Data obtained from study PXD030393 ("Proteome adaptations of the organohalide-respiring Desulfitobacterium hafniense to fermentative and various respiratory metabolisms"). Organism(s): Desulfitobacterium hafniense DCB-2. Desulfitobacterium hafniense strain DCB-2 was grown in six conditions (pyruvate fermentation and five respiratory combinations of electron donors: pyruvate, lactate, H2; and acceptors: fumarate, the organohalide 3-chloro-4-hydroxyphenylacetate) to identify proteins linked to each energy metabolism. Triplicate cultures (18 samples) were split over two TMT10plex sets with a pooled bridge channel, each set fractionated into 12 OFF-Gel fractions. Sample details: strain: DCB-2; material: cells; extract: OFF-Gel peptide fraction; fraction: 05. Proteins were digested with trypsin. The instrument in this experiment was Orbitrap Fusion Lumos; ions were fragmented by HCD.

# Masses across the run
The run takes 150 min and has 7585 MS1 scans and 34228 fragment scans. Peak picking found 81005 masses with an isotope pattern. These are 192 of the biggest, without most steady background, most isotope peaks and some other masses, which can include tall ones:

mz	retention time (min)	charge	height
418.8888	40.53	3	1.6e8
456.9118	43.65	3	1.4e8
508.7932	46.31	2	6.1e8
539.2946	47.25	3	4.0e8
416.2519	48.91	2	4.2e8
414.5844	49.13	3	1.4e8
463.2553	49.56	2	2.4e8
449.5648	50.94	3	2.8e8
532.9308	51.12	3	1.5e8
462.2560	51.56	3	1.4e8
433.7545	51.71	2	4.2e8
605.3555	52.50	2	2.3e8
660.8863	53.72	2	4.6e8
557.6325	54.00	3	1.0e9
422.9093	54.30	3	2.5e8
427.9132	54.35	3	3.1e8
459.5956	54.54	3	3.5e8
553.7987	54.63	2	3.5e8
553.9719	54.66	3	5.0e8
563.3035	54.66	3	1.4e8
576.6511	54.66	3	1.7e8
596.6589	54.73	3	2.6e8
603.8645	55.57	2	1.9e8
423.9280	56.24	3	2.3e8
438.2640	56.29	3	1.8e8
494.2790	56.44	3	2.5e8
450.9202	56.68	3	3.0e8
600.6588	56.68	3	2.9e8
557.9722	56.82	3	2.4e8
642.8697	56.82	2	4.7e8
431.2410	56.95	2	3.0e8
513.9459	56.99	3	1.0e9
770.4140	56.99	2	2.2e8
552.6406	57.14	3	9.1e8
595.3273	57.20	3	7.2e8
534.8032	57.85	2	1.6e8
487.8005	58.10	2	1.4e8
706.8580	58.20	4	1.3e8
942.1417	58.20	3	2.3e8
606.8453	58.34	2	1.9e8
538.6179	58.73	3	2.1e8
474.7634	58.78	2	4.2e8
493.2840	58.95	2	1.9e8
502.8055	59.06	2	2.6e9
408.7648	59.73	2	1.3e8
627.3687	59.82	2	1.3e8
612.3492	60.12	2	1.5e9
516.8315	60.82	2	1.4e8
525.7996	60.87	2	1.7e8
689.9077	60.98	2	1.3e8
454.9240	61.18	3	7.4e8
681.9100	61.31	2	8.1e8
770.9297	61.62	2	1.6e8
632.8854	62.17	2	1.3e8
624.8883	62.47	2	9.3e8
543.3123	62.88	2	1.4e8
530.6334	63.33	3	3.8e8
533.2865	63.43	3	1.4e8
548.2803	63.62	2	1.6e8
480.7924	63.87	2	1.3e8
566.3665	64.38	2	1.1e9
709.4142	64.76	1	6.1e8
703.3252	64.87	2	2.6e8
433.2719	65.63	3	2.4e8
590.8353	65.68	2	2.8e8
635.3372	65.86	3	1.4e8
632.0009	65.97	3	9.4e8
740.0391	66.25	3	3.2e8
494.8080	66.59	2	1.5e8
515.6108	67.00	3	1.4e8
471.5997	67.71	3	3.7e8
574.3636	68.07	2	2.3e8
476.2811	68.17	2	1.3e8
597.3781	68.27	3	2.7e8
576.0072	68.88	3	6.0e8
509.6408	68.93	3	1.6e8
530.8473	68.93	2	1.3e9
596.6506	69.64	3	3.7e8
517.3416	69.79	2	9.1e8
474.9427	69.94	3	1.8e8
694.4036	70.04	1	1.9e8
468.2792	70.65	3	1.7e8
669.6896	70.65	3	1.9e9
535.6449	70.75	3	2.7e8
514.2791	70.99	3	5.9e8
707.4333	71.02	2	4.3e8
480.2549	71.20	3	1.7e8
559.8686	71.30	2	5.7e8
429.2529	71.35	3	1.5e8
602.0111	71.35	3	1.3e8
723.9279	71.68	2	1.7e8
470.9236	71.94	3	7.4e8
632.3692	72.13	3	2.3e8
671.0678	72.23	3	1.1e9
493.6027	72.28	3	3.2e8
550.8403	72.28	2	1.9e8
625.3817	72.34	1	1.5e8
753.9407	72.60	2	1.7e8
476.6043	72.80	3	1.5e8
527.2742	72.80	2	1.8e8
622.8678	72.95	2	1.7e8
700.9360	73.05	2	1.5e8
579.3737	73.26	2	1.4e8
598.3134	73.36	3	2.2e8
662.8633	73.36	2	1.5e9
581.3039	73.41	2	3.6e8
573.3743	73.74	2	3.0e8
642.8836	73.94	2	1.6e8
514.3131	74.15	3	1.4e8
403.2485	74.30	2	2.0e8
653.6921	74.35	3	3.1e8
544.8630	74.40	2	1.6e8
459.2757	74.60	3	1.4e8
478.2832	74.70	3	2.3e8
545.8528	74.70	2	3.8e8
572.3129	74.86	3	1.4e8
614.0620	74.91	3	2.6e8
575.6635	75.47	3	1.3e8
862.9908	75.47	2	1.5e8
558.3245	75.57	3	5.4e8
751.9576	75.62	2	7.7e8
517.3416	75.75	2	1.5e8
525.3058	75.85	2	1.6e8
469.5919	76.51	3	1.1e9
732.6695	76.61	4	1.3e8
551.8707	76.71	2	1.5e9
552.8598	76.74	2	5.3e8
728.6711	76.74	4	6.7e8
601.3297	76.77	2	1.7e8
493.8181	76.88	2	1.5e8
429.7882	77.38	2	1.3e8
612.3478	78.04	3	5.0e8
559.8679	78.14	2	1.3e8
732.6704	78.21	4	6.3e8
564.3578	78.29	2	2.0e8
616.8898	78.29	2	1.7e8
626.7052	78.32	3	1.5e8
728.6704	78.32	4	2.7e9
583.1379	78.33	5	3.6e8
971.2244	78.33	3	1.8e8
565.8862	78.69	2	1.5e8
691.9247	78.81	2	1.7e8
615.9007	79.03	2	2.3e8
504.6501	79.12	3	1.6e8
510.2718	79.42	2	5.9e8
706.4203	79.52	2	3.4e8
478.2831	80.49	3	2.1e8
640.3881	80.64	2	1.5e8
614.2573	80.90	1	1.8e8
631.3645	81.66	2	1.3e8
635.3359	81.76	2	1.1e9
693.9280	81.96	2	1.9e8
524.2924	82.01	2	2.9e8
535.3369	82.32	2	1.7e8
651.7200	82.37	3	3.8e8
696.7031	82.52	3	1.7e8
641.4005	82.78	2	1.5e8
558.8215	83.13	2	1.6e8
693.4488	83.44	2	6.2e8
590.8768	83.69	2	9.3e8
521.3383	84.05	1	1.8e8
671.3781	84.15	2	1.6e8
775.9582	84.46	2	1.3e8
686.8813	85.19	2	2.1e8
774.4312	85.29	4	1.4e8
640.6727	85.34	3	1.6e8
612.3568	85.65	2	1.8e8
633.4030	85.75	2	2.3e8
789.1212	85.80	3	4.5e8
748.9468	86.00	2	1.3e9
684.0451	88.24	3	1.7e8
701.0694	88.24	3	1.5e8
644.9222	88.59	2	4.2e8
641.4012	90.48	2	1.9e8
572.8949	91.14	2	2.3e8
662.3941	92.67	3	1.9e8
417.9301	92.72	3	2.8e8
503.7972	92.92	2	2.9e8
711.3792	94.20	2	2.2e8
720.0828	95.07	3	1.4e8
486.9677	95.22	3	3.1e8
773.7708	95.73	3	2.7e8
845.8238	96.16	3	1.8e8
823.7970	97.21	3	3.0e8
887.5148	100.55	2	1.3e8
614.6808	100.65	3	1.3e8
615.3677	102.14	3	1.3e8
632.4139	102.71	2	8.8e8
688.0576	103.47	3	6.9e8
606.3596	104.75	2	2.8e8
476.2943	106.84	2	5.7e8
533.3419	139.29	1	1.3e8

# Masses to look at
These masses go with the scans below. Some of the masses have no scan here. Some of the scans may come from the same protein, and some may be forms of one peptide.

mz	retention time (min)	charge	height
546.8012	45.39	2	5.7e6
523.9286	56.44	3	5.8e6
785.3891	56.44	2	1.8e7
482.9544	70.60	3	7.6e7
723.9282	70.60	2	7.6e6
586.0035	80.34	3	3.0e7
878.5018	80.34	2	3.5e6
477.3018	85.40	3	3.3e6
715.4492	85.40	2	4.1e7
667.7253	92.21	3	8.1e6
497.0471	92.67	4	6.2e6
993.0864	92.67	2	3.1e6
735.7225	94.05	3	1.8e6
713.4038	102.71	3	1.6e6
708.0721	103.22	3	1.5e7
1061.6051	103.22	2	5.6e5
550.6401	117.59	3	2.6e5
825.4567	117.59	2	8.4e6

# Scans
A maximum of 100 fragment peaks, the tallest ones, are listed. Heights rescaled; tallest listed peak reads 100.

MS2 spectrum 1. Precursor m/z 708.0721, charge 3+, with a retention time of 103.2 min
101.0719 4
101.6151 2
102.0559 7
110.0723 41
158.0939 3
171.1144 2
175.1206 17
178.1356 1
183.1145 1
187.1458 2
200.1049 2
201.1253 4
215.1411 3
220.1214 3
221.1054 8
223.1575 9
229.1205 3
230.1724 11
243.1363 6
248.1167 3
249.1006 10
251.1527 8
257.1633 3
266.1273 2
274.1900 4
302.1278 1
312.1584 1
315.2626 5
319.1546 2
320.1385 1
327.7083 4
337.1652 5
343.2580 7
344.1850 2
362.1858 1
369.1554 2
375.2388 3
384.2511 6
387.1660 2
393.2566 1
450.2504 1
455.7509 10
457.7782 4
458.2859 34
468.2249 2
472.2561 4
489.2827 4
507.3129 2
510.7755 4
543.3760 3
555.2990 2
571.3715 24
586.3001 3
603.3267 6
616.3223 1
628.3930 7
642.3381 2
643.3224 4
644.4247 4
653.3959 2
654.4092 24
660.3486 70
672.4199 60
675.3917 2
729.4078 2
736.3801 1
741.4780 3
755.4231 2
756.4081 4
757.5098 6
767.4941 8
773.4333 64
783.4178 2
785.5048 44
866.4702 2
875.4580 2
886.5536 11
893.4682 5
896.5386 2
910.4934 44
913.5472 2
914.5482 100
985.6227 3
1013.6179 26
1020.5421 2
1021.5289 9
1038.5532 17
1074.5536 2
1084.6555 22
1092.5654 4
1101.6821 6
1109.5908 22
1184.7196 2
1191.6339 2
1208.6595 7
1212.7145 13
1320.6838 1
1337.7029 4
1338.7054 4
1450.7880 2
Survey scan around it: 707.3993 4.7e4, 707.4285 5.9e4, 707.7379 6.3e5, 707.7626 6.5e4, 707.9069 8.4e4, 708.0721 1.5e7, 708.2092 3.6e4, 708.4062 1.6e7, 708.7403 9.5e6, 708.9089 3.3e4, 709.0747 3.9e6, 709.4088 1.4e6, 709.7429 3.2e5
Interpreted peaks:
175.1206 → y1 +R
274.1900 → y2 +V
375.2388 → y3 +T
489.2827 → y4 +N
603.3267 → y5 +N
660.3486 → y6 +G
773.4333 → y7 +L
910.4934 → y8 +H
455.7509 → y8++
1038.5532 → y9 +Q
1109.5908 → y10 +A
555.2990 → y10++
1208.6595 → y11 +V
1337.7029 → y12 +E
1450.7880 → y13 +L
343.2580 → b1 +[TMT6plex]-I
458.2859 → b2 +D
571.3715 → b3 +L
672.4199 → b4 +T
785.5048 → b5 +L
914.5482 → b6 +E
1013.6179 → b7 +V
1084.6555 → b8 +A
1212.7145 → b9 +Q
675.3917 → b10++ +H
158.0939 → y1-NH3
257.1633 → y2-NH3
472.2561 → y4-NH3
586.3001 → y5-NH3
642.3381 → y6-H2O
643.3224 → y6-NH3
755.4231 → y7-H2O
756.4081 → y7-NH3
893.4682 → y8-NH3
1020.5421 → y9-H2O
1021.5289 → y9-NH3
510.7755 → y9-H2O++
1092.5654 → y10-NH3
1191.6339 → y11-NH3
1320.6838 → y12-NH3
654.4092 → b4-H2O
767.4941 → b5-H2O
896.5386 → b6-H2O
315.2626 → a1
543.3760 → a3
644.4247 → a4
757.5098 → a5
886.5536 → a6
985.6227 → a7
1184.7196 → a9
171.1144 → internal VA
183.1145 → internal TV-H2O
187.1458 → internal LT-CO
200.1049 → internal AQ
201.1253 → internal TV
215.1411 → internal LT
223.1575 → internal HL-CO
229.1205 → internal DL
243.1363 → internal LE
251.1527 → internal HL
266.1273 → internal QH
337.1652 → internal AQH
344.1850 → internal TLE
387.1660 → internal GNNT
450.2504 → internal AQHL
101.0719 → immonium Q
102.0559 → immonium E
110.0723 → immonium H
230.1724 → tag ion
1338.7054 → y12 isotope
Matches:
* [TMT6plex]-IDLTLEVAQHLGNNTVR (almost certain)
From: ATP synthase subunit beta (atpD, B8FZ34)

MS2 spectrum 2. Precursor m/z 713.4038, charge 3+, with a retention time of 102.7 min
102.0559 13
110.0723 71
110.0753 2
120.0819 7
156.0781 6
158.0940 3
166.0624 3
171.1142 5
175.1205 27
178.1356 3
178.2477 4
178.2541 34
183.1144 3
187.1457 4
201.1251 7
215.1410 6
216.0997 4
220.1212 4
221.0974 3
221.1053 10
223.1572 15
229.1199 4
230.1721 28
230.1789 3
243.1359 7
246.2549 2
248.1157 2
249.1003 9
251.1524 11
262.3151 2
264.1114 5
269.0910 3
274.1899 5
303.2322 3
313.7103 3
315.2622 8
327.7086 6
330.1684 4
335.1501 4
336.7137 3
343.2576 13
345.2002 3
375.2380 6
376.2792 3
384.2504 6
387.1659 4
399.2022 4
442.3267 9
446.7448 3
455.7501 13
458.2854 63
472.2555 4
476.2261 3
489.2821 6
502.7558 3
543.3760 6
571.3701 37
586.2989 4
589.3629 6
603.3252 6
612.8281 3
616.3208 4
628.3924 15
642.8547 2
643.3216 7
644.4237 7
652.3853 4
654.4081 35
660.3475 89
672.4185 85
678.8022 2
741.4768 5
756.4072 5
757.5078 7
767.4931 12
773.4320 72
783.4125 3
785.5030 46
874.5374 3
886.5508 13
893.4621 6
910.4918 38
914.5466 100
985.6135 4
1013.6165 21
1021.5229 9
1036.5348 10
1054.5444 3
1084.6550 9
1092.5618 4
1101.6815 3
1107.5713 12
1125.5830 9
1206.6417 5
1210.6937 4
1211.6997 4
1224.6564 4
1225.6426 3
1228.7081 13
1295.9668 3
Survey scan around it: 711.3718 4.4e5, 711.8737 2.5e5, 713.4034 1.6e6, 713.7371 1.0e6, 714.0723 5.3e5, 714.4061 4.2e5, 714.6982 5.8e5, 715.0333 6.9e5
Interpreted peaks: none
Matches: unknown

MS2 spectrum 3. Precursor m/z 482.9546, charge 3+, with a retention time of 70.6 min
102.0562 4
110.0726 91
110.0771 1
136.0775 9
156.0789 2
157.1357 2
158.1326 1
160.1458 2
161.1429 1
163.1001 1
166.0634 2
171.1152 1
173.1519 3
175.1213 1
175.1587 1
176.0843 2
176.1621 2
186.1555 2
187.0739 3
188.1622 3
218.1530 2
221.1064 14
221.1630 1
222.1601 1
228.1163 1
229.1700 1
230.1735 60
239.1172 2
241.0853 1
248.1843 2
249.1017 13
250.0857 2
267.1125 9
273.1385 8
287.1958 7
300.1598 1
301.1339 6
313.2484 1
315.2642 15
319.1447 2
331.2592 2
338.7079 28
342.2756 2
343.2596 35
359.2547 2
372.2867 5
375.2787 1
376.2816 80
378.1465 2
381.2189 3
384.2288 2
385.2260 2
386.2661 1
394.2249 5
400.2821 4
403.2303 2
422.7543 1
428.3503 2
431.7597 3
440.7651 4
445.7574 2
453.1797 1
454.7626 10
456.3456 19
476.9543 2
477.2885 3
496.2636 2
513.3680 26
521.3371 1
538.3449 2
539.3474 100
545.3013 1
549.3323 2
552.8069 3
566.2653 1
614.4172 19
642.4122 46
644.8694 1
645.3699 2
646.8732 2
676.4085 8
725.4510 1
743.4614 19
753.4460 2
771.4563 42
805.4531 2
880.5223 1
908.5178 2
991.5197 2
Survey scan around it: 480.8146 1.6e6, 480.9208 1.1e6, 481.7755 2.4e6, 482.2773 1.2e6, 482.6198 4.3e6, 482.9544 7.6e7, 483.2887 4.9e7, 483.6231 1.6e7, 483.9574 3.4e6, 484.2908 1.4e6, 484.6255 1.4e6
Interpreted peaks:
376.2816 → y1 +K[TMT6plex]
539.3474 → y2 +Y
676.4085 → y3 +H
338.7079 → y3++
805.4531 → y4 +E
403.2303 → y4++
991.5197 → y6 +GE
496.2636 → y6++
552.8069 → y7++ +L
343.2596 → b1 +[TMT6plex]-I
456.3456 → b2 +L
513.3680 → b3 +G
642.4122 → b4 +E
771.4563 → b5 +E
908.5178 → b6 +H
454.7626 → b6++
359.2547 → y1-NH3
521.3371 → y2-H2O
394.2249 → y4-H2O++
753.4460 → b5-H2O
445.7574 → b6-H2O++
315.2642 → a1
428.3503 → a2
614.4172 → a4
743.4614 → a5
880.5223 → a6
476.9543 → p-H2O+++
171.1152 → internal LG
187.0739 → internal GE
239.1172 → internal EH-CO
249.1017 → internal EH-H2O
267.1125 → internal EH
273.1385 → internal HY-CO
300.1598 → internal LGE
301.1339 → internal HY
453.1797 → internal GEEH
102.0562 → immonium E
110.0726 → immonium H
136.0775 → immonium Y
230.1735 → tag ion
477.2885 → p-H2O+++ isotope
Matches:
* [TMT6plex]-ILGEEHYK[TMT6plex] (about even)
* [TMT6plex]-IIGEEHYK[TMT6plex] (about even)
The I/L forms fit the peaks equally well.
From: ATP synthase subunit beta (atpD, B8FZ34)

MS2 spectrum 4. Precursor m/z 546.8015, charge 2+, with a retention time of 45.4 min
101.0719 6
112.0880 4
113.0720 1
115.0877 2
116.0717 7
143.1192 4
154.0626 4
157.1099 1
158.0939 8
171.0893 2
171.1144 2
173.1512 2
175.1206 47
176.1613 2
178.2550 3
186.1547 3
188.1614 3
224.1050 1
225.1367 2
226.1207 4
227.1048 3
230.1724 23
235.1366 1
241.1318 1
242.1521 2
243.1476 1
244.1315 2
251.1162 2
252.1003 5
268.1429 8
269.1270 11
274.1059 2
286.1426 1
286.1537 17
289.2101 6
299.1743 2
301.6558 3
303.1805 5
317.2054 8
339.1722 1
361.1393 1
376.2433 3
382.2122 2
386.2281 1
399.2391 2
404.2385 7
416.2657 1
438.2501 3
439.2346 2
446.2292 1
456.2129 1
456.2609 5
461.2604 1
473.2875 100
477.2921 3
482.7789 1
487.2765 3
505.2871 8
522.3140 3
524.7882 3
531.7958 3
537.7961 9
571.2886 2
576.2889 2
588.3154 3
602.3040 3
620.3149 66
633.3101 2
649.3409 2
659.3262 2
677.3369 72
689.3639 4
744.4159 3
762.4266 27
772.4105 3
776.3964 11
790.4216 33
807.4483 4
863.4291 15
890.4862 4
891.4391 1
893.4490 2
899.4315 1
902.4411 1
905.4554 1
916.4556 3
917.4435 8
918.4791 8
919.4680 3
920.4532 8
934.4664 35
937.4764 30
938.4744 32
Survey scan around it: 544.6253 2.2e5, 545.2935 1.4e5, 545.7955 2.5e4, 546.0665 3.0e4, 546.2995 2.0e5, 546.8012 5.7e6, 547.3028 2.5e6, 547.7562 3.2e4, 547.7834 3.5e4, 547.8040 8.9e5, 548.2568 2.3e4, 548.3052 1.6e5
Interpreted peaks:
175.1206 → y1 +R
303.1805 → y2 +Q
416.2657 → y3 +L
473.2875 → y4 +G
588.3154 → y5 +D
689.3639 → y6 +T
776.3964 → y7 +S
317.2054 → b1 +[TMT6plex]-S
404.2385 → b2 +S
505.2871 → b3 +T
620.3149 → b4 +D
677.3369 → b5 +G
790.4216 → b6 +L
918.4791 → b7 +Q
157.1099 → y1-H2O
158.0939 → y1-NH3
286.1537 → y2-NH3
399.2391 → y3-NH3
456.2609 → y4-NH3
571.2886 → y5-NH3
386.2281 → b2-H2O
487.2765 → b3-H2O
602.3040 → b4-H2O
659.3262 → b5-H2O
772.4105 → b6-H2O
289.2101 → a1
376.2433 → a2
477.2921 → a3
649.3409 → a5
762.4266 → a6
890.4862 → a7
537.7961 → p-H2O++
143.1192 → internal GL-CO
171.1144 → internal GL
242.1521 → internal LQ
274.1059 → internal TDG
286.1426 → internal DGL
299.1743 → internal GLQ
361.1393 → internal STDG
101.0719 → immonium Q
112.0880 → immonium R-NH3
230.1724 → tag ion
Matches:
* [TMT6plex]-SSTDGLQR (almost certain)
From: ATP synthase subunit beta (atpD, B8FZ34)

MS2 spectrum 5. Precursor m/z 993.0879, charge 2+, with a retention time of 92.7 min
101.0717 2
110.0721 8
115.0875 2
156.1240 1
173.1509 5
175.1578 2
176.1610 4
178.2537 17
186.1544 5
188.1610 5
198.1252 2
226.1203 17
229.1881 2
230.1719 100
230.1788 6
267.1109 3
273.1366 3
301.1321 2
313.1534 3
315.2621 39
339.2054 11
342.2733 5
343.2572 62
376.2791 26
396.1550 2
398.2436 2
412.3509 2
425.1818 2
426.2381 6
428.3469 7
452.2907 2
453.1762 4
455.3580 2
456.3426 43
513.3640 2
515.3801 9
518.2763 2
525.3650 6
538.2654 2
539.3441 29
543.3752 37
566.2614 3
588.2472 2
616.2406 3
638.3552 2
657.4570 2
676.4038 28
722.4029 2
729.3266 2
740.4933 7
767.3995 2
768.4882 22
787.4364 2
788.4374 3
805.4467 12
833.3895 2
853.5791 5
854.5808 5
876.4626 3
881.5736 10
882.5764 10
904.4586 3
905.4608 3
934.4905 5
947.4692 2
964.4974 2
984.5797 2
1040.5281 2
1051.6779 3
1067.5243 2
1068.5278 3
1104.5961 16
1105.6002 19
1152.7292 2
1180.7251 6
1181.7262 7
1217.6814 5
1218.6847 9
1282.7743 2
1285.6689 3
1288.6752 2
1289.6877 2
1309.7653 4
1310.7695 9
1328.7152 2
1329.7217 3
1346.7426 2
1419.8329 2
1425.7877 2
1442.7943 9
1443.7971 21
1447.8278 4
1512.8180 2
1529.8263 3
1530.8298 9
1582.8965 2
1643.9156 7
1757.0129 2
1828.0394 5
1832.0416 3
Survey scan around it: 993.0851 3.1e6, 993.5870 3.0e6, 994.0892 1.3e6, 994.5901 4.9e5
Interpreted peaks:
376.2791 → y1 +K[TMT6plex]
539.3441 → y2 +Y
676.4038 → y3 +H
805.4467 → y4 +E
934.4905 → y5 +E
1104.5961 → y7 +LG
1217.6814 → y8 +I
1442.7943 → y10 +PQ
1529.8263 → y11 +S
343.2572 → b1 +[TMT6plex]-I
456.3426 → b2 +L
543.3752 → b3 +S
768.4882 → b5 +PQ
881.5736 → b6 +I
1051.6779 → b8 +LG
1180.7251 → b9 +E
1309.7653 → b10 +E
787.4364 → y4-H2O
1328.7152 → y9-NH3
525.3650 → b3-H2O
315.2621 → a1
428.3469 → a2
515.3801 → a3
740.4933 → a5
853.5791 → a6
1152.7292 → a9
984.5797 → p-NH3++
198.1252 → internal PQ-CO
226.1203 → internal PQ
267.1109 → internal EH
273.1366 → internal HY-CO
301.1321 → internal HY
313.1534 → internal SPQ
339.2054 → internal PQI
396.1550 → internal EEH
426.2381 → internal LSPQ
452.2907 → internal PQIL
453.1762 → internal GEEH
638.3552 → internal PQILGE
101.0717 → immonium Q
110.0721 → immonium H
230.1719 → tag ion
882.5764 → b6 isotope
1105.6002 → y7 isotope
1181.7262 → b9 isotope
Matches:
* [TMT6plex]-ILSPQILGEEHYK[TMT6plex] (about even)
* [TMT6plex]-ILSPQIIGEEHYK[TMT6plex] (about even)
The I/L forms fit the peaks equally well.
From: ATP synthase subunit beta (atpD, B8FZ34)

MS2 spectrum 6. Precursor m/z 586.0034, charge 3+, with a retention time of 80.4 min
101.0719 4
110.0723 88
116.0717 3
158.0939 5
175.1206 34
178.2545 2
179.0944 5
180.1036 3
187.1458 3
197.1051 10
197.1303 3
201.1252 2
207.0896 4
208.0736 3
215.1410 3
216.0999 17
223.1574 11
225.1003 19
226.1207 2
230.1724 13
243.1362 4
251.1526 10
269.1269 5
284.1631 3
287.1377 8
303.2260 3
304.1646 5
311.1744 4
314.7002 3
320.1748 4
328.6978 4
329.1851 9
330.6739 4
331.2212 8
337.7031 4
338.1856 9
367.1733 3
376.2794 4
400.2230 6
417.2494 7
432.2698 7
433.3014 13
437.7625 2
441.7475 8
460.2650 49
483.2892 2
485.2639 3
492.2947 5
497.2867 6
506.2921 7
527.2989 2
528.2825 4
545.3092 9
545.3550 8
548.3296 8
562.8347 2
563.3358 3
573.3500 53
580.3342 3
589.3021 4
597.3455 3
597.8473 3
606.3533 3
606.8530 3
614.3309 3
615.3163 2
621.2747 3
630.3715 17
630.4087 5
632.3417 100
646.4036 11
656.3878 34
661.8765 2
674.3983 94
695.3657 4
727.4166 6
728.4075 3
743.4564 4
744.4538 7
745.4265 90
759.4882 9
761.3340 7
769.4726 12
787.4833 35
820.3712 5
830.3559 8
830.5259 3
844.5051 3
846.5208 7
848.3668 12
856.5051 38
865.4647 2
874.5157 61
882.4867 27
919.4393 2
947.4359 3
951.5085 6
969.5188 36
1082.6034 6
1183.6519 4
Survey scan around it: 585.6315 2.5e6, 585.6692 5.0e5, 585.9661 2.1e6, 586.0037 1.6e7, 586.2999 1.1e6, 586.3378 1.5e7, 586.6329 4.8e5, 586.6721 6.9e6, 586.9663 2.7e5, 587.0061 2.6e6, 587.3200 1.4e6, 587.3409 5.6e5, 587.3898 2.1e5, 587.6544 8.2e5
Interpreted peaks:
175.1206 → y1 +R
304.1646 → y2 +E
417.2494 → y3 +I
545.3092 → y4 +Q
632.3417 → y5 +S
745.4265 → y6 +L
882.4867 → y7 +H
441.7475 → y7++
969.5188 → y8 +S
485.2639 → y8++
1082.6034 → y9 +I
1183.6519 → y10 +T
331.2212 → b1 +[TMT6plex]-T
460.2650 → b2 +E
573.3500 → b3 +L
674.3983 → b4 +T
787.4833 → b5 +I
874.5157 → b6 +S
506.2921 → b7++ +H
562.8347 → b8++ +L
606.3533 → b9++ +S
158.0939 → y1-NH3
287.1377 → y2-NH3
400.2230 → y3-NH3
527.2989 → y4-H2O
528.2825 → y4-NH3
614.3309 → y5-H2O
615.3163 → y5-NH3
727.4166 → y6-H2O
728.4075 → y6-NH3
865.4647 → y7-NH3
951.5085 → y8-H2O
656.3878 → b4-H2O
769.4726 → b5-H2O
856.5051 → b6-H2O
497.2867 → b7-H2O++
597.3455 → b9-H2O++
303.2260 → a1
432.2698 → a2
545.3550 → a3
646.4036 → a4
759.4882 → a5
846.5208 → a6
580.3342 → p-NH3+++
187.1458 → internal LT-CO
197.1051 → internal SH-CO
197.1303 → internal LT-H2O
201.1252 → internal IS
207.0896 → internal SH-H2O
215.1410 → internal LT
216.0999 → internal SQ
223.1574 → internal HL-CO
225.1003 → internal SH
243.1362 → internal EL
251.1526 → internal HL
311.1744 → internal LSQ-H2O
320.1748 → internal ISH-H2O
329.1851 → internal LSQ
338.1856 → internal ISH
101.0719 → immonium Q
110.0723 → immonium H
230.1724 → tag ion
563.3358 → b8++ isotope
597.8473 → b9-H2O++ isotope
606.8530 → b9++ isotope
Matches:
* [TMT6plex]-TELTISHLSQIER (almost certain)
From: Transcriptional regulator, XRE family (Dhaf_1035, B8FZM1)

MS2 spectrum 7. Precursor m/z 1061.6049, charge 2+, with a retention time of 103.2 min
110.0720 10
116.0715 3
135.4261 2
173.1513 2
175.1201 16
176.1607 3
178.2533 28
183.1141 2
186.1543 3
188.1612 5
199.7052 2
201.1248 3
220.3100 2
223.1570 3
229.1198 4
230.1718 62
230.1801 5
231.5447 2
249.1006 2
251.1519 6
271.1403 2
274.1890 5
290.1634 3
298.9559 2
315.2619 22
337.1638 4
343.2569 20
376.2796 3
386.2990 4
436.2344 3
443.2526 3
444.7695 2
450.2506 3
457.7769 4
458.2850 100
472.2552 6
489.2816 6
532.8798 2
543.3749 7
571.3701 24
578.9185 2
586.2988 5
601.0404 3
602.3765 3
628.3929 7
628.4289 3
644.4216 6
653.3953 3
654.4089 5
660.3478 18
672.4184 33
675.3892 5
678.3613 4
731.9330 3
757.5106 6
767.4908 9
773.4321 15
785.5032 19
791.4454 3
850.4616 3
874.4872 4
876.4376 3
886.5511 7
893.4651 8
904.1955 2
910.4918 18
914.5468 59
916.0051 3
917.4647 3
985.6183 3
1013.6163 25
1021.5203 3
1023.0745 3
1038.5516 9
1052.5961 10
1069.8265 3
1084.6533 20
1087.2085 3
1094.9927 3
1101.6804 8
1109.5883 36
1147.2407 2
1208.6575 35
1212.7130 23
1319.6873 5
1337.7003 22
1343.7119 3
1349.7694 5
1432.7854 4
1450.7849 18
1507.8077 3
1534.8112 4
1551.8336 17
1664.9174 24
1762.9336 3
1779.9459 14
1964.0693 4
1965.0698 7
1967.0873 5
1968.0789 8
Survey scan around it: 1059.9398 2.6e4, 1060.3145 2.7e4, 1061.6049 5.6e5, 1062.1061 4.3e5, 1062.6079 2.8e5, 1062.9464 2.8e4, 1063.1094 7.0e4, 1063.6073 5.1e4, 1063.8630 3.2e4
Same neutral mass as scan 1, in a different charge state and at about the same time. Shared peaks include scan 1's y6, y7, y8, y9, y10, y11, y12 and y13.
Interpreted peaks:
175.1201 → y1 +R
274.1890 → y2 +V
489.2816 → y4 +NT
660.3478 → y6 +GN
773.4321 → y7 +L
910.4918 → y8 +H
1038.5516 → y9 +Q
1109.5883 → y10 +A
1208.6575 → y11 +V
1337.7003 → y12 +E
1450.7849 → y13 +L
1551.8336 → y14 +T
1664.9174 → y15 +L
1779.9459 → y16 +D
343.2569 → b1 +[TMT6plex]-I
458.2850 → b2 +D
571.3701 → b3 +L
672.4184 → b4 +T
785.5032 → b5 +L
914.5468 → b6 +E
1013.6163 → b7 +V
1084.6533 → b8 +A
1212.7130 → b9 +Q
1349.7694 → b10 +H
675.3892 → b10++
731.9330 → b11++ +L
874.4872 → b14++ +GNN
472.2552 → y4-NH3
586.2988 → y5-NH3
893.4651 → y8-NH3
1021.5203 → y9-NH3
1319.6873 → y12-H2O
1432.7854 → y13-H2O
1534.8112 → y14-NH3
1762.9336 → y16-NH3
654.4089 → b4-H2O
767.4908 → b5-H2O
916.0051 → b15-H2O++
315.2619 → a1
543.3749 → a3
644.4216 → a4
757.5106 → a5
886.5511 → a6
985.6183 → a7
1052.5961 → p-H2O++
183.1141 → internal TV-H2O
201.1248 → internal TV
223.1570 → internal HL-CO
229.1198 → internal DL
251.1519 → internal HL
337.1638 → internal AQH
436.2344 → internal VAQH
443.2526 → internal DLTL
450.2506 → internal AQHL
110.0720 → immonium H
230.1718 → tag ion
Matches:
* [TMT6plex]-IDLTLEVAQHLGNNTVR (almost certain)
From: ATP synthase subunit beta (atpD, B8FZ34)

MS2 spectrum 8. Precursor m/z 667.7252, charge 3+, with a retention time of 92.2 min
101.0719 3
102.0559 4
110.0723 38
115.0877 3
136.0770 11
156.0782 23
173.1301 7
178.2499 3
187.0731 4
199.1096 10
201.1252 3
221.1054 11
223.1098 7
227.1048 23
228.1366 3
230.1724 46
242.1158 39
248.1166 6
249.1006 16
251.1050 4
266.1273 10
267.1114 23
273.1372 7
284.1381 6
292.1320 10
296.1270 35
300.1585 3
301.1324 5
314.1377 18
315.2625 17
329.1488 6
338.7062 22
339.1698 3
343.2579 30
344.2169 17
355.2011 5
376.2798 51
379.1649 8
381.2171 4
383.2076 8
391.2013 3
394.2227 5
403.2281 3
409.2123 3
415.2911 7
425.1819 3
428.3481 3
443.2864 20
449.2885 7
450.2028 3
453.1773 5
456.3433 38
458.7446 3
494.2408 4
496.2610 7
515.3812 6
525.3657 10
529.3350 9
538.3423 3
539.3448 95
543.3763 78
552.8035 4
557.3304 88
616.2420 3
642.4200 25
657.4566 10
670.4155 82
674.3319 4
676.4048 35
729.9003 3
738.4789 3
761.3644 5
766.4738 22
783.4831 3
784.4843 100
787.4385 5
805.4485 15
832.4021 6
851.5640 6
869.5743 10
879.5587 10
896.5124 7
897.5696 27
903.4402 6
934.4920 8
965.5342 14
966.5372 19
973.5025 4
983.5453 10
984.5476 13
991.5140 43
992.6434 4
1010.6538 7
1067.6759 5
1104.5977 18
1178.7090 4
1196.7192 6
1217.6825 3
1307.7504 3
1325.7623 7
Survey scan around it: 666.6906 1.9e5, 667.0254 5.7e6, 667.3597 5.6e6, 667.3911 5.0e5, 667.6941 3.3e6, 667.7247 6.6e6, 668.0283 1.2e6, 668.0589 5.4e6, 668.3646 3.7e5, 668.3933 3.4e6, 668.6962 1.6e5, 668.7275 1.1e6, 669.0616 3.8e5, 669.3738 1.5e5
Interpreted peaks:
376.2798 → y1 +K[TMT6plex]
539.3448 → y2 +Y
676.4048 → y3 +H
338.7062 → y3++
805.4485 → y4 +E
403.2281 → y4++
934.4920 → y5 +E
991.5140 → y6 +G
496.2610 → y6++
1104.5977 → y7 +L
552.8035 → y7++
1217.6825 → y8 +I
729.9003 → y10++ +P[Oxidation]Q
343.2579 → b1 +[TMT6plex]-I
456.3433 → b2 +L
543.3763 → b3 +S
784.4843 → b5 +P[Oxidation]Q
897.5696 → b6 +I
1010.6538 → b7 +L
1067.6759 → b8 +G
1196.7192 → b9 +E
1325.7623 → b10 +E
787.4385 → y4-H2O
394.2227 → y4-H2O++
458.7446 → y5-H2O++
973.5025 → y6-H2O
525.3657 → b3-H2O
766.4738 → b5-H2O
879.5587 → b6-H2O
992.6434 → b7-H2O
1178.7090 → b9-H2O
1307.7504 → b10-H2O
315.2625 → a1
428.3481 → a2
515.3812 → a3
869.5743 → a6
173.1301 → internal LS-CO
187.0731 → internal GE
201.1252 → internal LS
242.1158 → internal P[Oxidation]Q
249.1006 → internal EH-H2O
267.1114 → internal EH
273.1372 → internal HY-CO
300.1585 → internal LGE
301.1324 → internal HY
329.1488 → internal SP[Oxidation]Q
355.2011 → internal P[Oxidation]QI
453.1773 → internal GEEH
101.0719 → immonium Q
102.0559 → immonium E
110.0723 → immonium H
136.0770 → immonium Y
230.1724 → tag ion
Matches:
* [TMT6plex]-ILSP[Oxidation]QILGEEHYK[TMT6plex] (less likely)
* [TMT6plex]-ILSP[Oxidation]QIIGEEHYK[TMT6plex] (less likely)
The I/L forms fit the peaks equally well.
From: ATP synthase subunit beta (atpD, B8FZ34), if the peptide is right

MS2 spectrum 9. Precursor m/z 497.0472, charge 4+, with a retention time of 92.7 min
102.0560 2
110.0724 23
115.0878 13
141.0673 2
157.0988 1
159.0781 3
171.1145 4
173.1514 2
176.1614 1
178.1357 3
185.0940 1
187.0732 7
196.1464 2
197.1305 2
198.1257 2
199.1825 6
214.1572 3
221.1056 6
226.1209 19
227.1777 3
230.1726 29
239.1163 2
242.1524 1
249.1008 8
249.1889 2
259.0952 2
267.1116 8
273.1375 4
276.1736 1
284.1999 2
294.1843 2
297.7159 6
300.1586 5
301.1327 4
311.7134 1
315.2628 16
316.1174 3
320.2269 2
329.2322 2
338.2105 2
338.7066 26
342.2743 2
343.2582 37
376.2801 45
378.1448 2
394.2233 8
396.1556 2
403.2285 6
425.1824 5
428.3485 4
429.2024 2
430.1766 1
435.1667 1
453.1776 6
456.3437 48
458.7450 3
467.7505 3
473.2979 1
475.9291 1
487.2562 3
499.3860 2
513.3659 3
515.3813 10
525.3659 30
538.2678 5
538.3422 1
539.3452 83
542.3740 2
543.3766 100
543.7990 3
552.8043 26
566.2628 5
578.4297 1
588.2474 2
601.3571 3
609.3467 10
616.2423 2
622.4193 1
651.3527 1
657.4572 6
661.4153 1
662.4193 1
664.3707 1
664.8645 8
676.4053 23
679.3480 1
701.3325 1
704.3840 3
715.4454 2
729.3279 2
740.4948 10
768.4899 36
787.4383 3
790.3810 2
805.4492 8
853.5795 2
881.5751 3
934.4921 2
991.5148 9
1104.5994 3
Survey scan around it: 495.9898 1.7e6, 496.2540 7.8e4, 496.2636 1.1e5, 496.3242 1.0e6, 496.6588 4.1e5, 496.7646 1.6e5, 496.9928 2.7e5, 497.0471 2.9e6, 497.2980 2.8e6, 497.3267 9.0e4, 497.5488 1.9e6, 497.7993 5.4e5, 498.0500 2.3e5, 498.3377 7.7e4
Interpreted peaks:
376.2801 → y1 +K[TMT6plex]
539.3452 → y2 +Y
676.4053 → y3 +H
338.7066 → y3++
805.4492 → y4 +E
403.2285 → y4++
934.4921 → y5 +E
467.7505 → y5++
991.5148 → y6 +G
1104.5994 → y7 +L
552.8043 → y7++
609.3467 → y8++ +I
343.2582 → b1 +[TMT6plex]-I
456.3437 → b2 +L
543.3766 → b3 +S
768.4899 → b5 +PQ
881.5751 → b6 +I
787.4383 → y4-H2O
394.2233 → y4-H2O++
458.7450 → y5-H2O++
487.2562 → y6-H2O++
543.7990 → y7-H2O++
664.3707 → y9-H2O++
664.8645 → y9-NH3++
525.3659 → b3-H2O
622.4193 → b4-H2O
315.2628 → a1
428.3485 → a2
515.3813 → a3
740.4948 → a5
853.5795 → a6
157.0988 → internal SP-CO
159.0781 → internal GE-CO
171.1145 → internal LG
185.0940 → internal SP
187.0732 → internal GE
198.1257 → internal PQ-CO
199.1825 → internal IL-CO
214.1572 → internal QI-CO
226.1209 → internal PQ
227.1777 → internal IL
239.1163 → internal EH-CO
242.1524 → internal QI
249.1008 → internal EH-H2O
259.0952 → internal EE
267.1116 → internal EH
273.1375 → internal HY-CO
284.1999 → internal ILG
300.1586 → internal LGE
301.1327 → internal HY
316.1174 → internal GEE
378.1448 → internal EEH-H2O
396.1556 → internal EEH
429.2024 → internal LGEE
430.1766 → internal EHY
453.1776 → internal GEEH
102.0560 → immonium E
110.0724 → immonium H
230.1726 → tag ion
Matches:
* [TMT6plex]-ILSPQILGEEHYK[TMT6plex] (about even)
* [TMT6plex]-ILSPQIIGEEHYK[TMT6plex] (about even)
The I/L forms fit the peaks equally well.
From: ATP synthase subunit beta (atpD, B8FZ34)

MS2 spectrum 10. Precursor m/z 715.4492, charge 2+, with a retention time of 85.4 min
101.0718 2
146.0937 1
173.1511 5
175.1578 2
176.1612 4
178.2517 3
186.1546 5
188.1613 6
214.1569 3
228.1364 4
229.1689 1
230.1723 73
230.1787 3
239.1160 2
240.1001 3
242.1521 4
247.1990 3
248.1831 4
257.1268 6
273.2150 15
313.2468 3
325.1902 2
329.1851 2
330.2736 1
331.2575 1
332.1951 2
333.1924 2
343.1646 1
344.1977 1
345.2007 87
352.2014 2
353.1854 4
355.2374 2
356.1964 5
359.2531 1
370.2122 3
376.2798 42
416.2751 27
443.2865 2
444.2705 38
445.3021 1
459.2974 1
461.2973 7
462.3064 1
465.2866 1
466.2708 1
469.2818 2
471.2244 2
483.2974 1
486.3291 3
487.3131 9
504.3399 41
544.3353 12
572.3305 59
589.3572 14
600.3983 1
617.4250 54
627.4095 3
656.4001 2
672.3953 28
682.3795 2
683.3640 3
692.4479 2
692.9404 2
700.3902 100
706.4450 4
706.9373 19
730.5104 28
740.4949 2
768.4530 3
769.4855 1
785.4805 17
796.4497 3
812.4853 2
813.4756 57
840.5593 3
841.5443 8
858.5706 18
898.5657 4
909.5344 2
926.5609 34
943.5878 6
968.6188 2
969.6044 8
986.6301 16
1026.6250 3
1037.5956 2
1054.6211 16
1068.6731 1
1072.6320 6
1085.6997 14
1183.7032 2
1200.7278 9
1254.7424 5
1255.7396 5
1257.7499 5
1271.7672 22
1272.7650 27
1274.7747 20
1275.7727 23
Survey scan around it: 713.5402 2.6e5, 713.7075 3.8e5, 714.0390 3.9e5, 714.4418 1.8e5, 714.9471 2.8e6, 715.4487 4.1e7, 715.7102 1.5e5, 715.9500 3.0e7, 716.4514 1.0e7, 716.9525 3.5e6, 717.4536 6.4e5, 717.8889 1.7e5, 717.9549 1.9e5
Interpreted peaks:
376.2798 → y1 +K[TMT6plex]
504.3399 → y2 +Q
617.4250 → y3 +L
730.5104 → y4 +I
858.5706 → y5 +Q
986.6301 → y6 +Q
1085.6997 → y7 +V
345.2007 → b1 +[TMT6plex]-D
444.2705 → b2 +V
572.3305 → b3 +Q
700.3902 → b4 +Q
813.4756 → b5 +I
926.5609 → b6 +L
1054.6211 → b7 +Q
359.2531 → y1-NH3
486.3291 → y2-H2O
487.3131 → y2-NH3
600.3983 → y3-NH3
841.5443 → y5-NH3
969.6044 → y6-NH3
1068.6731 → y7-NH3
682.3795 → b4-H2O
683.3640 → b4-NH3
796.4497 → b5-NH3
909.5344 → b6-NH3
1037.5956 → b7-NH3
416.2751 → a2
544.3353 → a3
672.3953 → a4
785.4805 → a5
898.5657 → a6
1026.6250 → a7
706.4450 → p-H2O++
706.9373 → p-NH3++
214.1569 → internal QI-CO
228.1364 → internal VQ
242.1521 → internal QI
257.1268 → internal QQ
355.2374 → internal QIL
356.1964 → internal VQQ
370.2122 → internal QQI
469.2818 → internal VQQI
483.2974 → internal QQIL
101.0718 → immonium Q
230.1723 → tag ion
Matches:
* [TMT6plex]-DVQQILQK[TMT6plex] (almost certain)
From: ATP synthase subunit beta (atpD, B8FZ34)

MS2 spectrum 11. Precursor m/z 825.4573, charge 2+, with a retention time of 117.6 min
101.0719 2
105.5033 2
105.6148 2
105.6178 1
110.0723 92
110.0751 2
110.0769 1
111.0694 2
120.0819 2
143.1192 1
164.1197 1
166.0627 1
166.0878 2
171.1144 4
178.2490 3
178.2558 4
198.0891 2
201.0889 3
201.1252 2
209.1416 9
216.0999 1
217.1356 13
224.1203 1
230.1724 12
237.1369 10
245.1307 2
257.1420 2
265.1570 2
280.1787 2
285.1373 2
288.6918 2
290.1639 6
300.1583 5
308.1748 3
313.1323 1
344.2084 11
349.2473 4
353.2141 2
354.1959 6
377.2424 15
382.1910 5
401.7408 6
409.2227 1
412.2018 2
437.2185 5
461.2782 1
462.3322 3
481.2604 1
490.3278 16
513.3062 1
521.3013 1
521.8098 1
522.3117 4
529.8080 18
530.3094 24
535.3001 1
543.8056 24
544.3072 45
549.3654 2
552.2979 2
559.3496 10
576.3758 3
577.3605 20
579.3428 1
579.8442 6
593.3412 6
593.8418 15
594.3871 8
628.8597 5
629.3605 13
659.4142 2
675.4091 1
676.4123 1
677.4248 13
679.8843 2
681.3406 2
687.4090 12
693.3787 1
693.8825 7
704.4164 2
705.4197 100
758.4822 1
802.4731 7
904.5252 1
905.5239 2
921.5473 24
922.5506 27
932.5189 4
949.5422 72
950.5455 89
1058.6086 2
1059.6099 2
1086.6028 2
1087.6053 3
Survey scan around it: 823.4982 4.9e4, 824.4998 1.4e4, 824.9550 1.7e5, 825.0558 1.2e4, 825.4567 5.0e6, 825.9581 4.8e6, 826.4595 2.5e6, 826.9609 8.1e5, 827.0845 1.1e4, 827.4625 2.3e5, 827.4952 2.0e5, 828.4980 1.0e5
Interpreted peaks:
166.0878 → y1 +F
265.1570 → y2 +V
377.2424 → b1 +[TMT6plex]-F
490.3278 → b2 +L
577.3605 → b3 +S
705.4197 → b4 +Q
802.4731 → b5 +P
949.5422 → b6 +F
1086.6028 → b7 +H
543.8056 → b7++
593.3412 → b8++ +V
628.8597 → b9++ +A
693.3787 → b10++ +E
559.3496 → b3-H2O
687.4090 → b4-H2O
932.5189 → b6-NH3
349.2473 → a1
462.3322 → a2
549.3654 → a3
677.4248 → a4
921.5473 → a6
1058.6086 → a7
143.1192 → internal VA-CO
171.1144 → internal VA
198.0891 → internal SQ-H2O
201.0889 → internal AE
201.1252 → internal LS
209.1416 → internal HV-CO
216.0999 → internal SQ
217.1356 → internal PF-CO
237.1369 → internal HV
245.1307 → internal PF
257.1420 → internal FH-CO
285.1373 → internal FH
300.1583 → internal VAE
308.1748 → internal HVA
382.1910 → internal PFH
437.2185 → internal HVAE
481.2604 → internal PFHV
552.2979 → internal PFHVA
681.3406 → internal PFHVAE
101.0719 → immonium Q
110.0723 → immonium H
120.0819 → immonium F
230.1724 → tag ion
922.5506 → a6 isotope
1059.6099 → a7 isotope
Matches:
* [TMT6plex]-FLSQPFHVAEVF (almost certain)
From: ATP synthase subunit beta (atpD, B8FZ34)

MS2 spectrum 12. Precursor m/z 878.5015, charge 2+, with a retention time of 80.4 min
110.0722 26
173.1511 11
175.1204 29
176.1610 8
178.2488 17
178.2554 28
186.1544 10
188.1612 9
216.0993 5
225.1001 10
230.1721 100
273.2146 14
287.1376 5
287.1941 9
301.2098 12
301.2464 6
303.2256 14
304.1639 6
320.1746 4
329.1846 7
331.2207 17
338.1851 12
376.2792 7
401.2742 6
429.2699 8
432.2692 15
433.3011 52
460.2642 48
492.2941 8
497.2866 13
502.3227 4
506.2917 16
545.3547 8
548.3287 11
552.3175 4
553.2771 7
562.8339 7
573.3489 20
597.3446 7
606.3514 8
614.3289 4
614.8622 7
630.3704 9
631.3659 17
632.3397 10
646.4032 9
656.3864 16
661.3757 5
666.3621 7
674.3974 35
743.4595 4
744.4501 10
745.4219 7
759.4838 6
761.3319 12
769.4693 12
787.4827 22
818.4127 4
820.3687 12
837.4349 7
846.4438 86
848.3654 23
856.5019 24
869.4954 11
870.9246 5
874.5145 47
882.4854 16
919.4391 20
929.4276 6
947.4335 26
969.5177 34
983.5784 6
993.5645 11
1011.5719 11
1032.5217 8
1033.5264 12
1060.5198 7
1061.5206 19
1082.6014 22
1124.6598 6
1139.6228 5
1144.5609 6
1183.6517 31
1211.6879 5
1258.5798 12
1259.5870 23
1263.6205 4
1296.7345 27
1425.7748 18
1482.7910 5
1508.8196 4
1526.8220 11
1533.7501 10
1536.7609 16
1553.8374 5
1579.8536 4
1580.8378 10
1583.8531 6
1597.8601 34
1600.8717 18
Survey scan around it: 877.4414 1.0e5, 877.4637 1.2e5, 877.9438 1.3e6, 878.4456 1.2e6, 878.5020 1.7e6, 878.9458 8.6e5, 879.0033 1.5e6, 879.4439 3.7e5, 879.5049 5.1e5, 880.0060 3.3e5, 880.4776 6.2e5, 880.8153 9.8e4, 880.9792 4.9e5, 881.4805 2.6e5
Same neutral mass as scan 6, at another charge and at about the same time. Shared peaks include scan 6's y1, y2, y5, y6, y7, y8, y9 and y10.
Interpreted peaks:
175.1204 → y1 +R
304.1639 → y2 +E
632.3397 → y5 +SQI
745.4219 → y6 +L
882.4854 → y7 +H
969.5177 → y8 +S
1082.6014 → y9 +I
1183.6517 → y10 +T
1296.7345 → y11 +L
1425.7748 → y12 +E
331.2207 → b1 +[TMT6plex]-T
460.2642 → b2 +E
573.3489 → b3 +L
674.3974 → b4 +T
787.4827 → b5 +I
874.5145 → b6 +S
1011.5719 → b7 +H
506.2917 → b7++
1124.6598 → b8 +L
562.8339 → b8++
1211.6879 → b9 +S
606.3514 → b9++
287.1376 → y2-NH3
614.3289 → y5-H2O
656.3864 → b4-H2O
769.4693 → b5-H2O
856.5019 → b6-H2O
993.5645 → b7-H2O
497.2866 → b7-H2O++
597.3446 → b9-H2O++
661.3757 → b10-H2O++
303.2256 → a1
432.2692 → a2
545.3547 → a3
646.4032 → a4
759.4838 → a5
983.5784 → a7
869.4954 → p-H2O++
216.0993 → internal SQ
225.1001 → internal SH
320.1746 → internal ISH-H2O
329.1846 → internal LSQ
338.1851 → internal ISH
110.0722 → immonium H
230.1721 → tag ion
Matches:
* [TMT6plex]-TELTISHLSQIER (almost certain)
From: Transcriptional regulator, XRE family (Dhaf_1035, B8FZM1)

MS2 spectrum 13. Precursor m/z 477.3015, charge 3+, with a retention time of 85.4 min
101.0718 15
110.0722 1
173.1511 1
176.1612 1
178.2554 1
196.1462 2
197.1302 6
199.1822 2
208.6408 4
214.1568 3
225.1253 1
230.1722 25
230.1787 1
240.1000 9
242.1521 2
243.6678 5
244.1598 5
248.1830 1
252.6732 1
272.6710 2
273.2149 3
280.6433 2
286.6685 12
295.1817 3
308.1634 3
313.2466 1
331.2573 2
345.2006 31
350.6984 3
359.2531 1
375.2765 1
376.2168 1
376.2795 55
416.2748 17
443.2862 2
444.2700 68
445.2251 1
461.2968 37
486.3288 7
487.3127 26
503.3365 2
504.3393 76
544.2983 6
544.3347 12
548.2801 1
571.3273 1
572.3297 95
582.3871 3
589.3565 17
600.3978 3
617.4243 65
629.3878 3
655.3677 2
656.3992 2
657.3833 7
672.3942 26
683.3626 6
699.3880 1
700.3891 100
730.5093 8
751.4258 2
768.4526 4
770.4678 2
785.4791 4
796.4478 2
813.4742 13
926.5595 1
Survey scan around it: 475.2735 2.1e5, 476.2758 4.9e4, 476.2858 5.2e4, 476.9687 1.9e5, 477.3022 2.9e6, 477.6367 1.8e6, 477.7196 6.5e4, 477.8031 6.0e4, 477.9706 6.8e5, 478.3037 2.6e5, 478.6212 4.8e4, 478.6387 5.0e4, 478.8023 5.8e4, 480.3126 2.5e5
The same neutral mass as scan 10, in a different charge state and at about the same time. Shared peaks include that scan's b3, b4, b5, b6, y1, y2, y3 and y4.
Interpreted peaks:
376.2795 → y1 +K[TMT6plex]
504.3393 → y2 +Q
252.6732 → y2++
617.4243 → y3 +L
730.5093 → y4 +I
345.2006 → b1 +[TMT6plex]-D
444.2700 → b2 +V
572.3297 → b3 +Q
700.3891 → b4 +Q
813.4742 → b5 +I
926.5595 → b6 +L
359.2531 → y1-NH3
486.3288 → y2-H2O
487.3127 → y2-NH3
244.1598 → y2-NH3++
600.3978 → y3-NH3
683.3626 → b4-NH3
796.4478 → b5-NH3
416.2748 → a2
544.3347 → a3
672.3942 → a4
785.4791 → a5
214.1568 → internal QI-CO
242.1521 → internal QI
101.0718 → immonium Q
230.1722 → tag ion
Matches:
* [TMT6plex]-DVQQILQK[TMT6plex] (almost certain)
From: ATP synthase subunit beta (atpD, B8FZ34)

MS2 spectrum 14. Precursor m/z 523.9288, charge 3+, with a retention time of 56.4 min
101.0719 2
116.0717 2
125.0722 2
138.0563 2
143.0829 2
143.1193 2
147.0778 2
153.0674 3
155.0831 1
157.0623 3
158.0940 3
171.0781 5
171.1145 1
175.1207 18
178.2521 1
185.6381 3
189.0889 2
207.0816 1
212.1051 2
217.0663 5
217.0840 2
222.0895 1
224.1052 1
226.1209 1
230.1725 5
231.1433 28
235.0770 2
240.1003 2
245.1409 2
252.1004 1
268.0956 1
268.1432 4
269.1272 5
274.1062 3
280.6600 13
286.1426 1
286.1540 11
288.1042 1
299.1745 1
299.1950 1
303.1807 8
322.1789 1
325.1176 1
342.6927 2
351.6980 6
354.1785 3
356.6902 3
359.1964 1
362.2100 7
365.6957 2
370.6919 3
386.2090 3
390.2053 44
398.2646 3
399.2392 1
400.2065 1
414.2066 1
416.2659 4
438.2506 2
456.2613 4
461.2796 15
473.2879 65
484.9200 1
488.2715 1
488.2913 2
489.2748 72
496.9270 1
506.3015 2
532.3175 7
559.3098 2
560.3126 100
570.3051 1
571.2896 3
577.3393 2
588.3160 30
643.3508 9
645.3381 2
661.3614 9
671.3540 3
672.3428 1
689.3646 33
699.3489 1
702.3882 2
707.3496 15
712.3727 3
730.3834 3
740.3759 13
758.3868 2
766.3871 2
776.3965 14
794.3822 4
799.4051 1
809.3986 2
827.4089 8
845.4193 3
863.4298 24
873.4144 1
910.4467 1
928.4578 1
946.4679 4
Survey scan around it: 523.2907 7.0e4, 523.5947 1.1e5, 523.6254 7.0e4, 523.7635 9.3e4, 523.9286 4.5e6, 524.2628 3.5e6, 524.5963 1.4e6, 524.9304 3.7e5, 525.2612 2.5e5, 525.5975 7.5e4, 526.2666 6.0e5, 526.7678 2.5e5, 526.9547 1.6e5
Relative to scan 4, this peptide measures about 477.18 Da heavier. Shared peaks include scan 4's y1, y2, y3, y4, y5, y6 and y7. Shifted by that mass: that scan's b1 to 794.3822 (b5 here).
Interpreted peaks:
175.1207 → y1 +R
303.1807 → y2 +Q
416.2659 → y3 +L
473.2879 → y4 +G
588.3160 → y5 +D
689.3646 → y6 +T
776.3965 → y7 +S
863.4298 → y8 +S
390.2053 → b1 +[TMT6plex]-C[Carbamidomethyl]
489.2748 → b2 +V
560.3126 → b3 +A
707.3496 → b4 +M[Oxidation]
794.3822 → b5 +S
158.0940 → y1-NH3
286.1540 → y2-NH3
399.2392 → y3-NH3
456.2613 → y4-NH3
570.3051 → y5-H2O
571.2896 → y5-NH3
671.3540 → y6-H2O
672.3428 → y6-NH3
758.3868 → y7-H2O
845.4193 → y8-H2O
946.4679 → y9-CH4SO
643.3508 → b4-CH4SO
730.3834 → b5-CH4SO
362.2100 → a1
461.2796 → a2
532.3175 → a3
766.3871 → a5
143.1193 → internal VA-CO
171.0781 → internal ST-H2O
171.1145 → internal VA
189.0889 → internal ST
207.0816 → internal M[Oxidation]S-CO
217.0663 → internal M[Oxidation]S-H2O
217.0840 → internal TD
235.0770 → internal M[Oxidation]S
274.1062 → internal TDG
286.1426 → internal DGL
299.1745 → internal GLQ
101.0719 → immonium Q
230.1725 → tag ion
Matches:
* [TMT6plex]-C[Carbamidomethyl]VAM[Oxidation]SSTDGLQR (almost certain)
From: ATP synthase subunit beta (atpD, B8FZ34)

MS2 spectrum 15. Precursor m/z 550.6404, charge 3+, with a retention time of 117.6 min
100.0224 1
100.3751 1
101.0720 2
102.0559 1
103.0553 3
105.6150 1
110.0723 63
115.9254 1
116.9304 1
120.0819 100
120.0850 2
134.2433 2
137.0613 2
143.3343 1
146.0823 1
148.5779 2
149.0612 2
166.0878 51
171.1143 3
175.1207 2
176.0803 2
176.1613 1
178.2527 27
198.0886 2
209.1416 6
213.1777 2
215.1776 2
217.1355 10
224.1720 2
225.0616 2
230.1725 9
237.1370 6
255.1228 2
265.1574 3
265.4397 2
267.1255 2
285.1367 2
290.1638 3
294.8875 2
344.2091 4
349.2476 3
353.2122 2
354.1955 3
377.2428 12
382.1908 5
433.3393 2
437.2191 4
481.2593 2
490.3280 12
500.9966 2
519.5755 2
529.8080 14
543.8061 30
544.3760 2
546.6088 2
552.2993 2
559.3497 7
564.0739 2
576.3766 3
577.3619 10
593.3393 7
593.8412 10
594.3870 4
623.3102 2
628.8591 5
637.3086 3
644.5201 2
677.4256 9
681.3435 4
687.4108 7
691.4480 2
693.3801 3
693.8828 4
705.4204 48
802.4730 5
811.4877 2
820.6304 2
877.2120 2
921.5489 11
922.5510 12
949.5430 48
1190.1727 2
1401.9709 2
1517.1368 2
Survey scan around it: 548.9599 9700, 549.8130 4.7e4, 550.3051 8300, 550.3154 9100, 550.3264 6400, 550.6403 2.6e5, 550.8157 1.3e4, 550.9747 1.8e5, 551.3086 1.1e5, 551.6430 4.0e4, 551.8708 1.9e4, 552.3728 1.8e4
The same neutral mass as scan 11, in a different charge state and at about the same time. The peaks in common include scan 11's b5, b6, b7++, b8++, b9++, b10++, y1 and y2.
Interpreted peaks:
166.0878 → y1 +F
265.1574 → y2 +V
377.2428 → b1 +[TMT6plex]-F
490.3280 → b2 +L
577.3619 → b3 +S
705.4204 → b4 +Q
802.4730 → b5 +P
949.5430 → b6 +F
543.8061 → b7++ +H
593.3393 → b8++ +V
628.8591 → b9++ +A
693.3801 → b10++ +E
559.3497 → b3-H2O
687.4108 → b4-H2O
349.2476 → a1
677.4256 → a4
921.5489 → a6
171.1143 → internal VA
209.1416 → internal HV-CO
237.1370 → internal HV
285.1367 → internal FH
382.1908 → internal PFH
437.2191 → internal HVAE
481.2593 → internal PFHV
552.2993 → internal PFHVA
681.3435 → internal PFHVAE
101.0720 → immonium Q
102.0559 → immonium E
110.0723 → immonium H
120.0819 → immonium F
230.1725 → tag ion
593.8412 → b8++ isotope
693.8828 → b10++ isotope
922.5510 → a6 isotope
Matches:
* [TMT6plex]-FLSQPFHVAEVF (almost certain)
From: ATP synthase subunit beta (atpD, B8FZ34)

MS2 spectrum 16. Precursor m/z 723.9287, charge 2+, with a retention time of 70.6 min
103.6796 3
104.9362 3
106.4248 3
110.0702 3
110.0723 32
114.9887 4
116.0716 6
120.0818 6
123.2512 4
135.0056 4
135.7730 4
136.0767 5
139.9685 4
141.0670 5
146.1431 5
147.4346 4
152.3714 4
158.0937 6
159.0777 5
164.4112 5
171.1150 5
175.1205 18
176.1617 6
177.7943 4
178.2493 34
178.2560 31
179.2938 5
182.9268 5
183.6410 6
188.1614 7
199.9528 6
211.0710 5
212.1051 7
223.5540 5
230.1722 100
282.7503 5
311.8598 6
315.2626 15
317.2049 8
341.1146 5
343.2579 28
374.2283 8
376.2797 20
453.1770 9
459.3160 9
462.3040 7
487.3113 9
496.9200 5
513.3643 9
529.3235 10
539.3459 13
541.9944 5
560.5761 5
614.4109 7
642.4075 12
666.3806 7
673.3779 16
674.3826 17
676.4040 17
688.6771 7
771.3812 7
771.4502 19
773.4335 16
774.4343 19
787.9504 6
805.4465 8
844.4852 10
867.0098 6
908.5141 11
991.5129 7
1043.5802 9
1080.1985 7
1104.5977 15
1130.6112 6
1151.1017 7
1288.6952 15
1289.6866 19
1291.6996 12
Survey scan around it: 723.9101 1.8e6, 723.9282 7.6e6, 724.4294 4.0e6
Interpreted peaks:
376.2797 → y1 +K[TMT6plex]
539.3459 → y2 +Y
676.4040 → y3 +H
805.4465 → y4 +E
991.5129 → y6 +GE
1104.5977 → y7 +L
343.2579 → b1 +[TMT6plex]-I
513.3643 → b3 +LG
642.4075 → b4 +E
771.4502 → b5 +E
908.5141 → b6 +H
315.2626 → a1
614.4109 → a4
453.1770 → internal GEEH
110.0723 → immonium H
136.0767 → immonium Y
230.1722 → tag ion
Matches:
* [TMT6plex]-ILGEEHYK[TMT6plex] (about even)
* [TMT6plex]-IIGEEHYK[TMT6plex] (about even)
The I/L forms fit the peaks equally well.
From: ATP synthase subunit beta (atpD, B8FZ34)

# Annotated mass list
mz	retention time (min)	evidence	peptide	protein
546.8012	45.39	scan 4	[TMT6plex]-SSTDGLQR	atpD
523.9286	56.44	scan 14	[TMT6plex]-C[Carbamidomethyl]VAM[Oxidation]SSTDGLQR	atpD
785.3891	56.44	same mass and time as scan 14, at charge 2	[TMT6plex]-C[Carbamidomethyl]VAM[Oxidation]SSTDGLQR	atpD
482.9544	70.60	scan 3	[TMT6plex]-ILGEEHYK[TMT6plex] (I or L uncertain)	atpD
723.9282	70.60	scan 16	[TMT6plex]-ILGEEHYK[TMT6plex] (I or L uncertain)	atpD
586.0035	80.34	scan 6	[TMT6plex]-TELTISHLSQIER	Transcriptional regulator, XRE family (B8FZM1)
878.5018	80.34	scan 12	[TMT6plex]-TELTISHLSQIER	Transcriptional regulator, XRE family (B8FZM1)
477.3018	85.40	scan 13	[TMT6plex]-DVQQILQK[TMT6plex]	atpD
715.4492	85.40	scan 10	[TMT6plex]-DVQQILQK[TMT6plex]	atpD
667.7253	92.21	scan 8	[TMT6plex]-ILSP[Oxidation]QILGEEHYK[TMT6plex] (only a guess)	atpD, if the peptide is right
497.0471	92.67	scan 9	[TMT6plex]-ILSPQILGEEHYK[TMT6plex] (I or L uncertain)	atpD
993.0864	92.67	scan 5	[TMT6plex]-ILSPQILGEEHYK[TMT6plex] (I or L uncertain)	atpD
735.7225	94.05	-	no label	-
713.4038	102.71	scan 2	no label	-
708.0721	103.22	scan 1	[TMT6plex]-IDLTLEVAQHLGNNTVR	atpD
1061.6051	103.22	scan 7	[TMT6plex]-IDLTLEVAQHLGNNTVR	atpD
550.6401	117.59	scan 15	[TMT6plex]-FLSQPFHVAEVF	atpD
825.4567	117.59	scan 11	[TMT6plex]-FLSQPFHVAEVF	atpD

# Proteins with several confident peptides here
- Scans 1, 3, 4, 5, 7, 9, 10, 11, 13, 14, 15 and 16: 7 peptides of ATP synthase subunit beta (atpD, B8FZ34). These scans cover residues 39-67, 347-359, 363-370 and 403-414 of its 465 residues. Scan 8 may belong here too.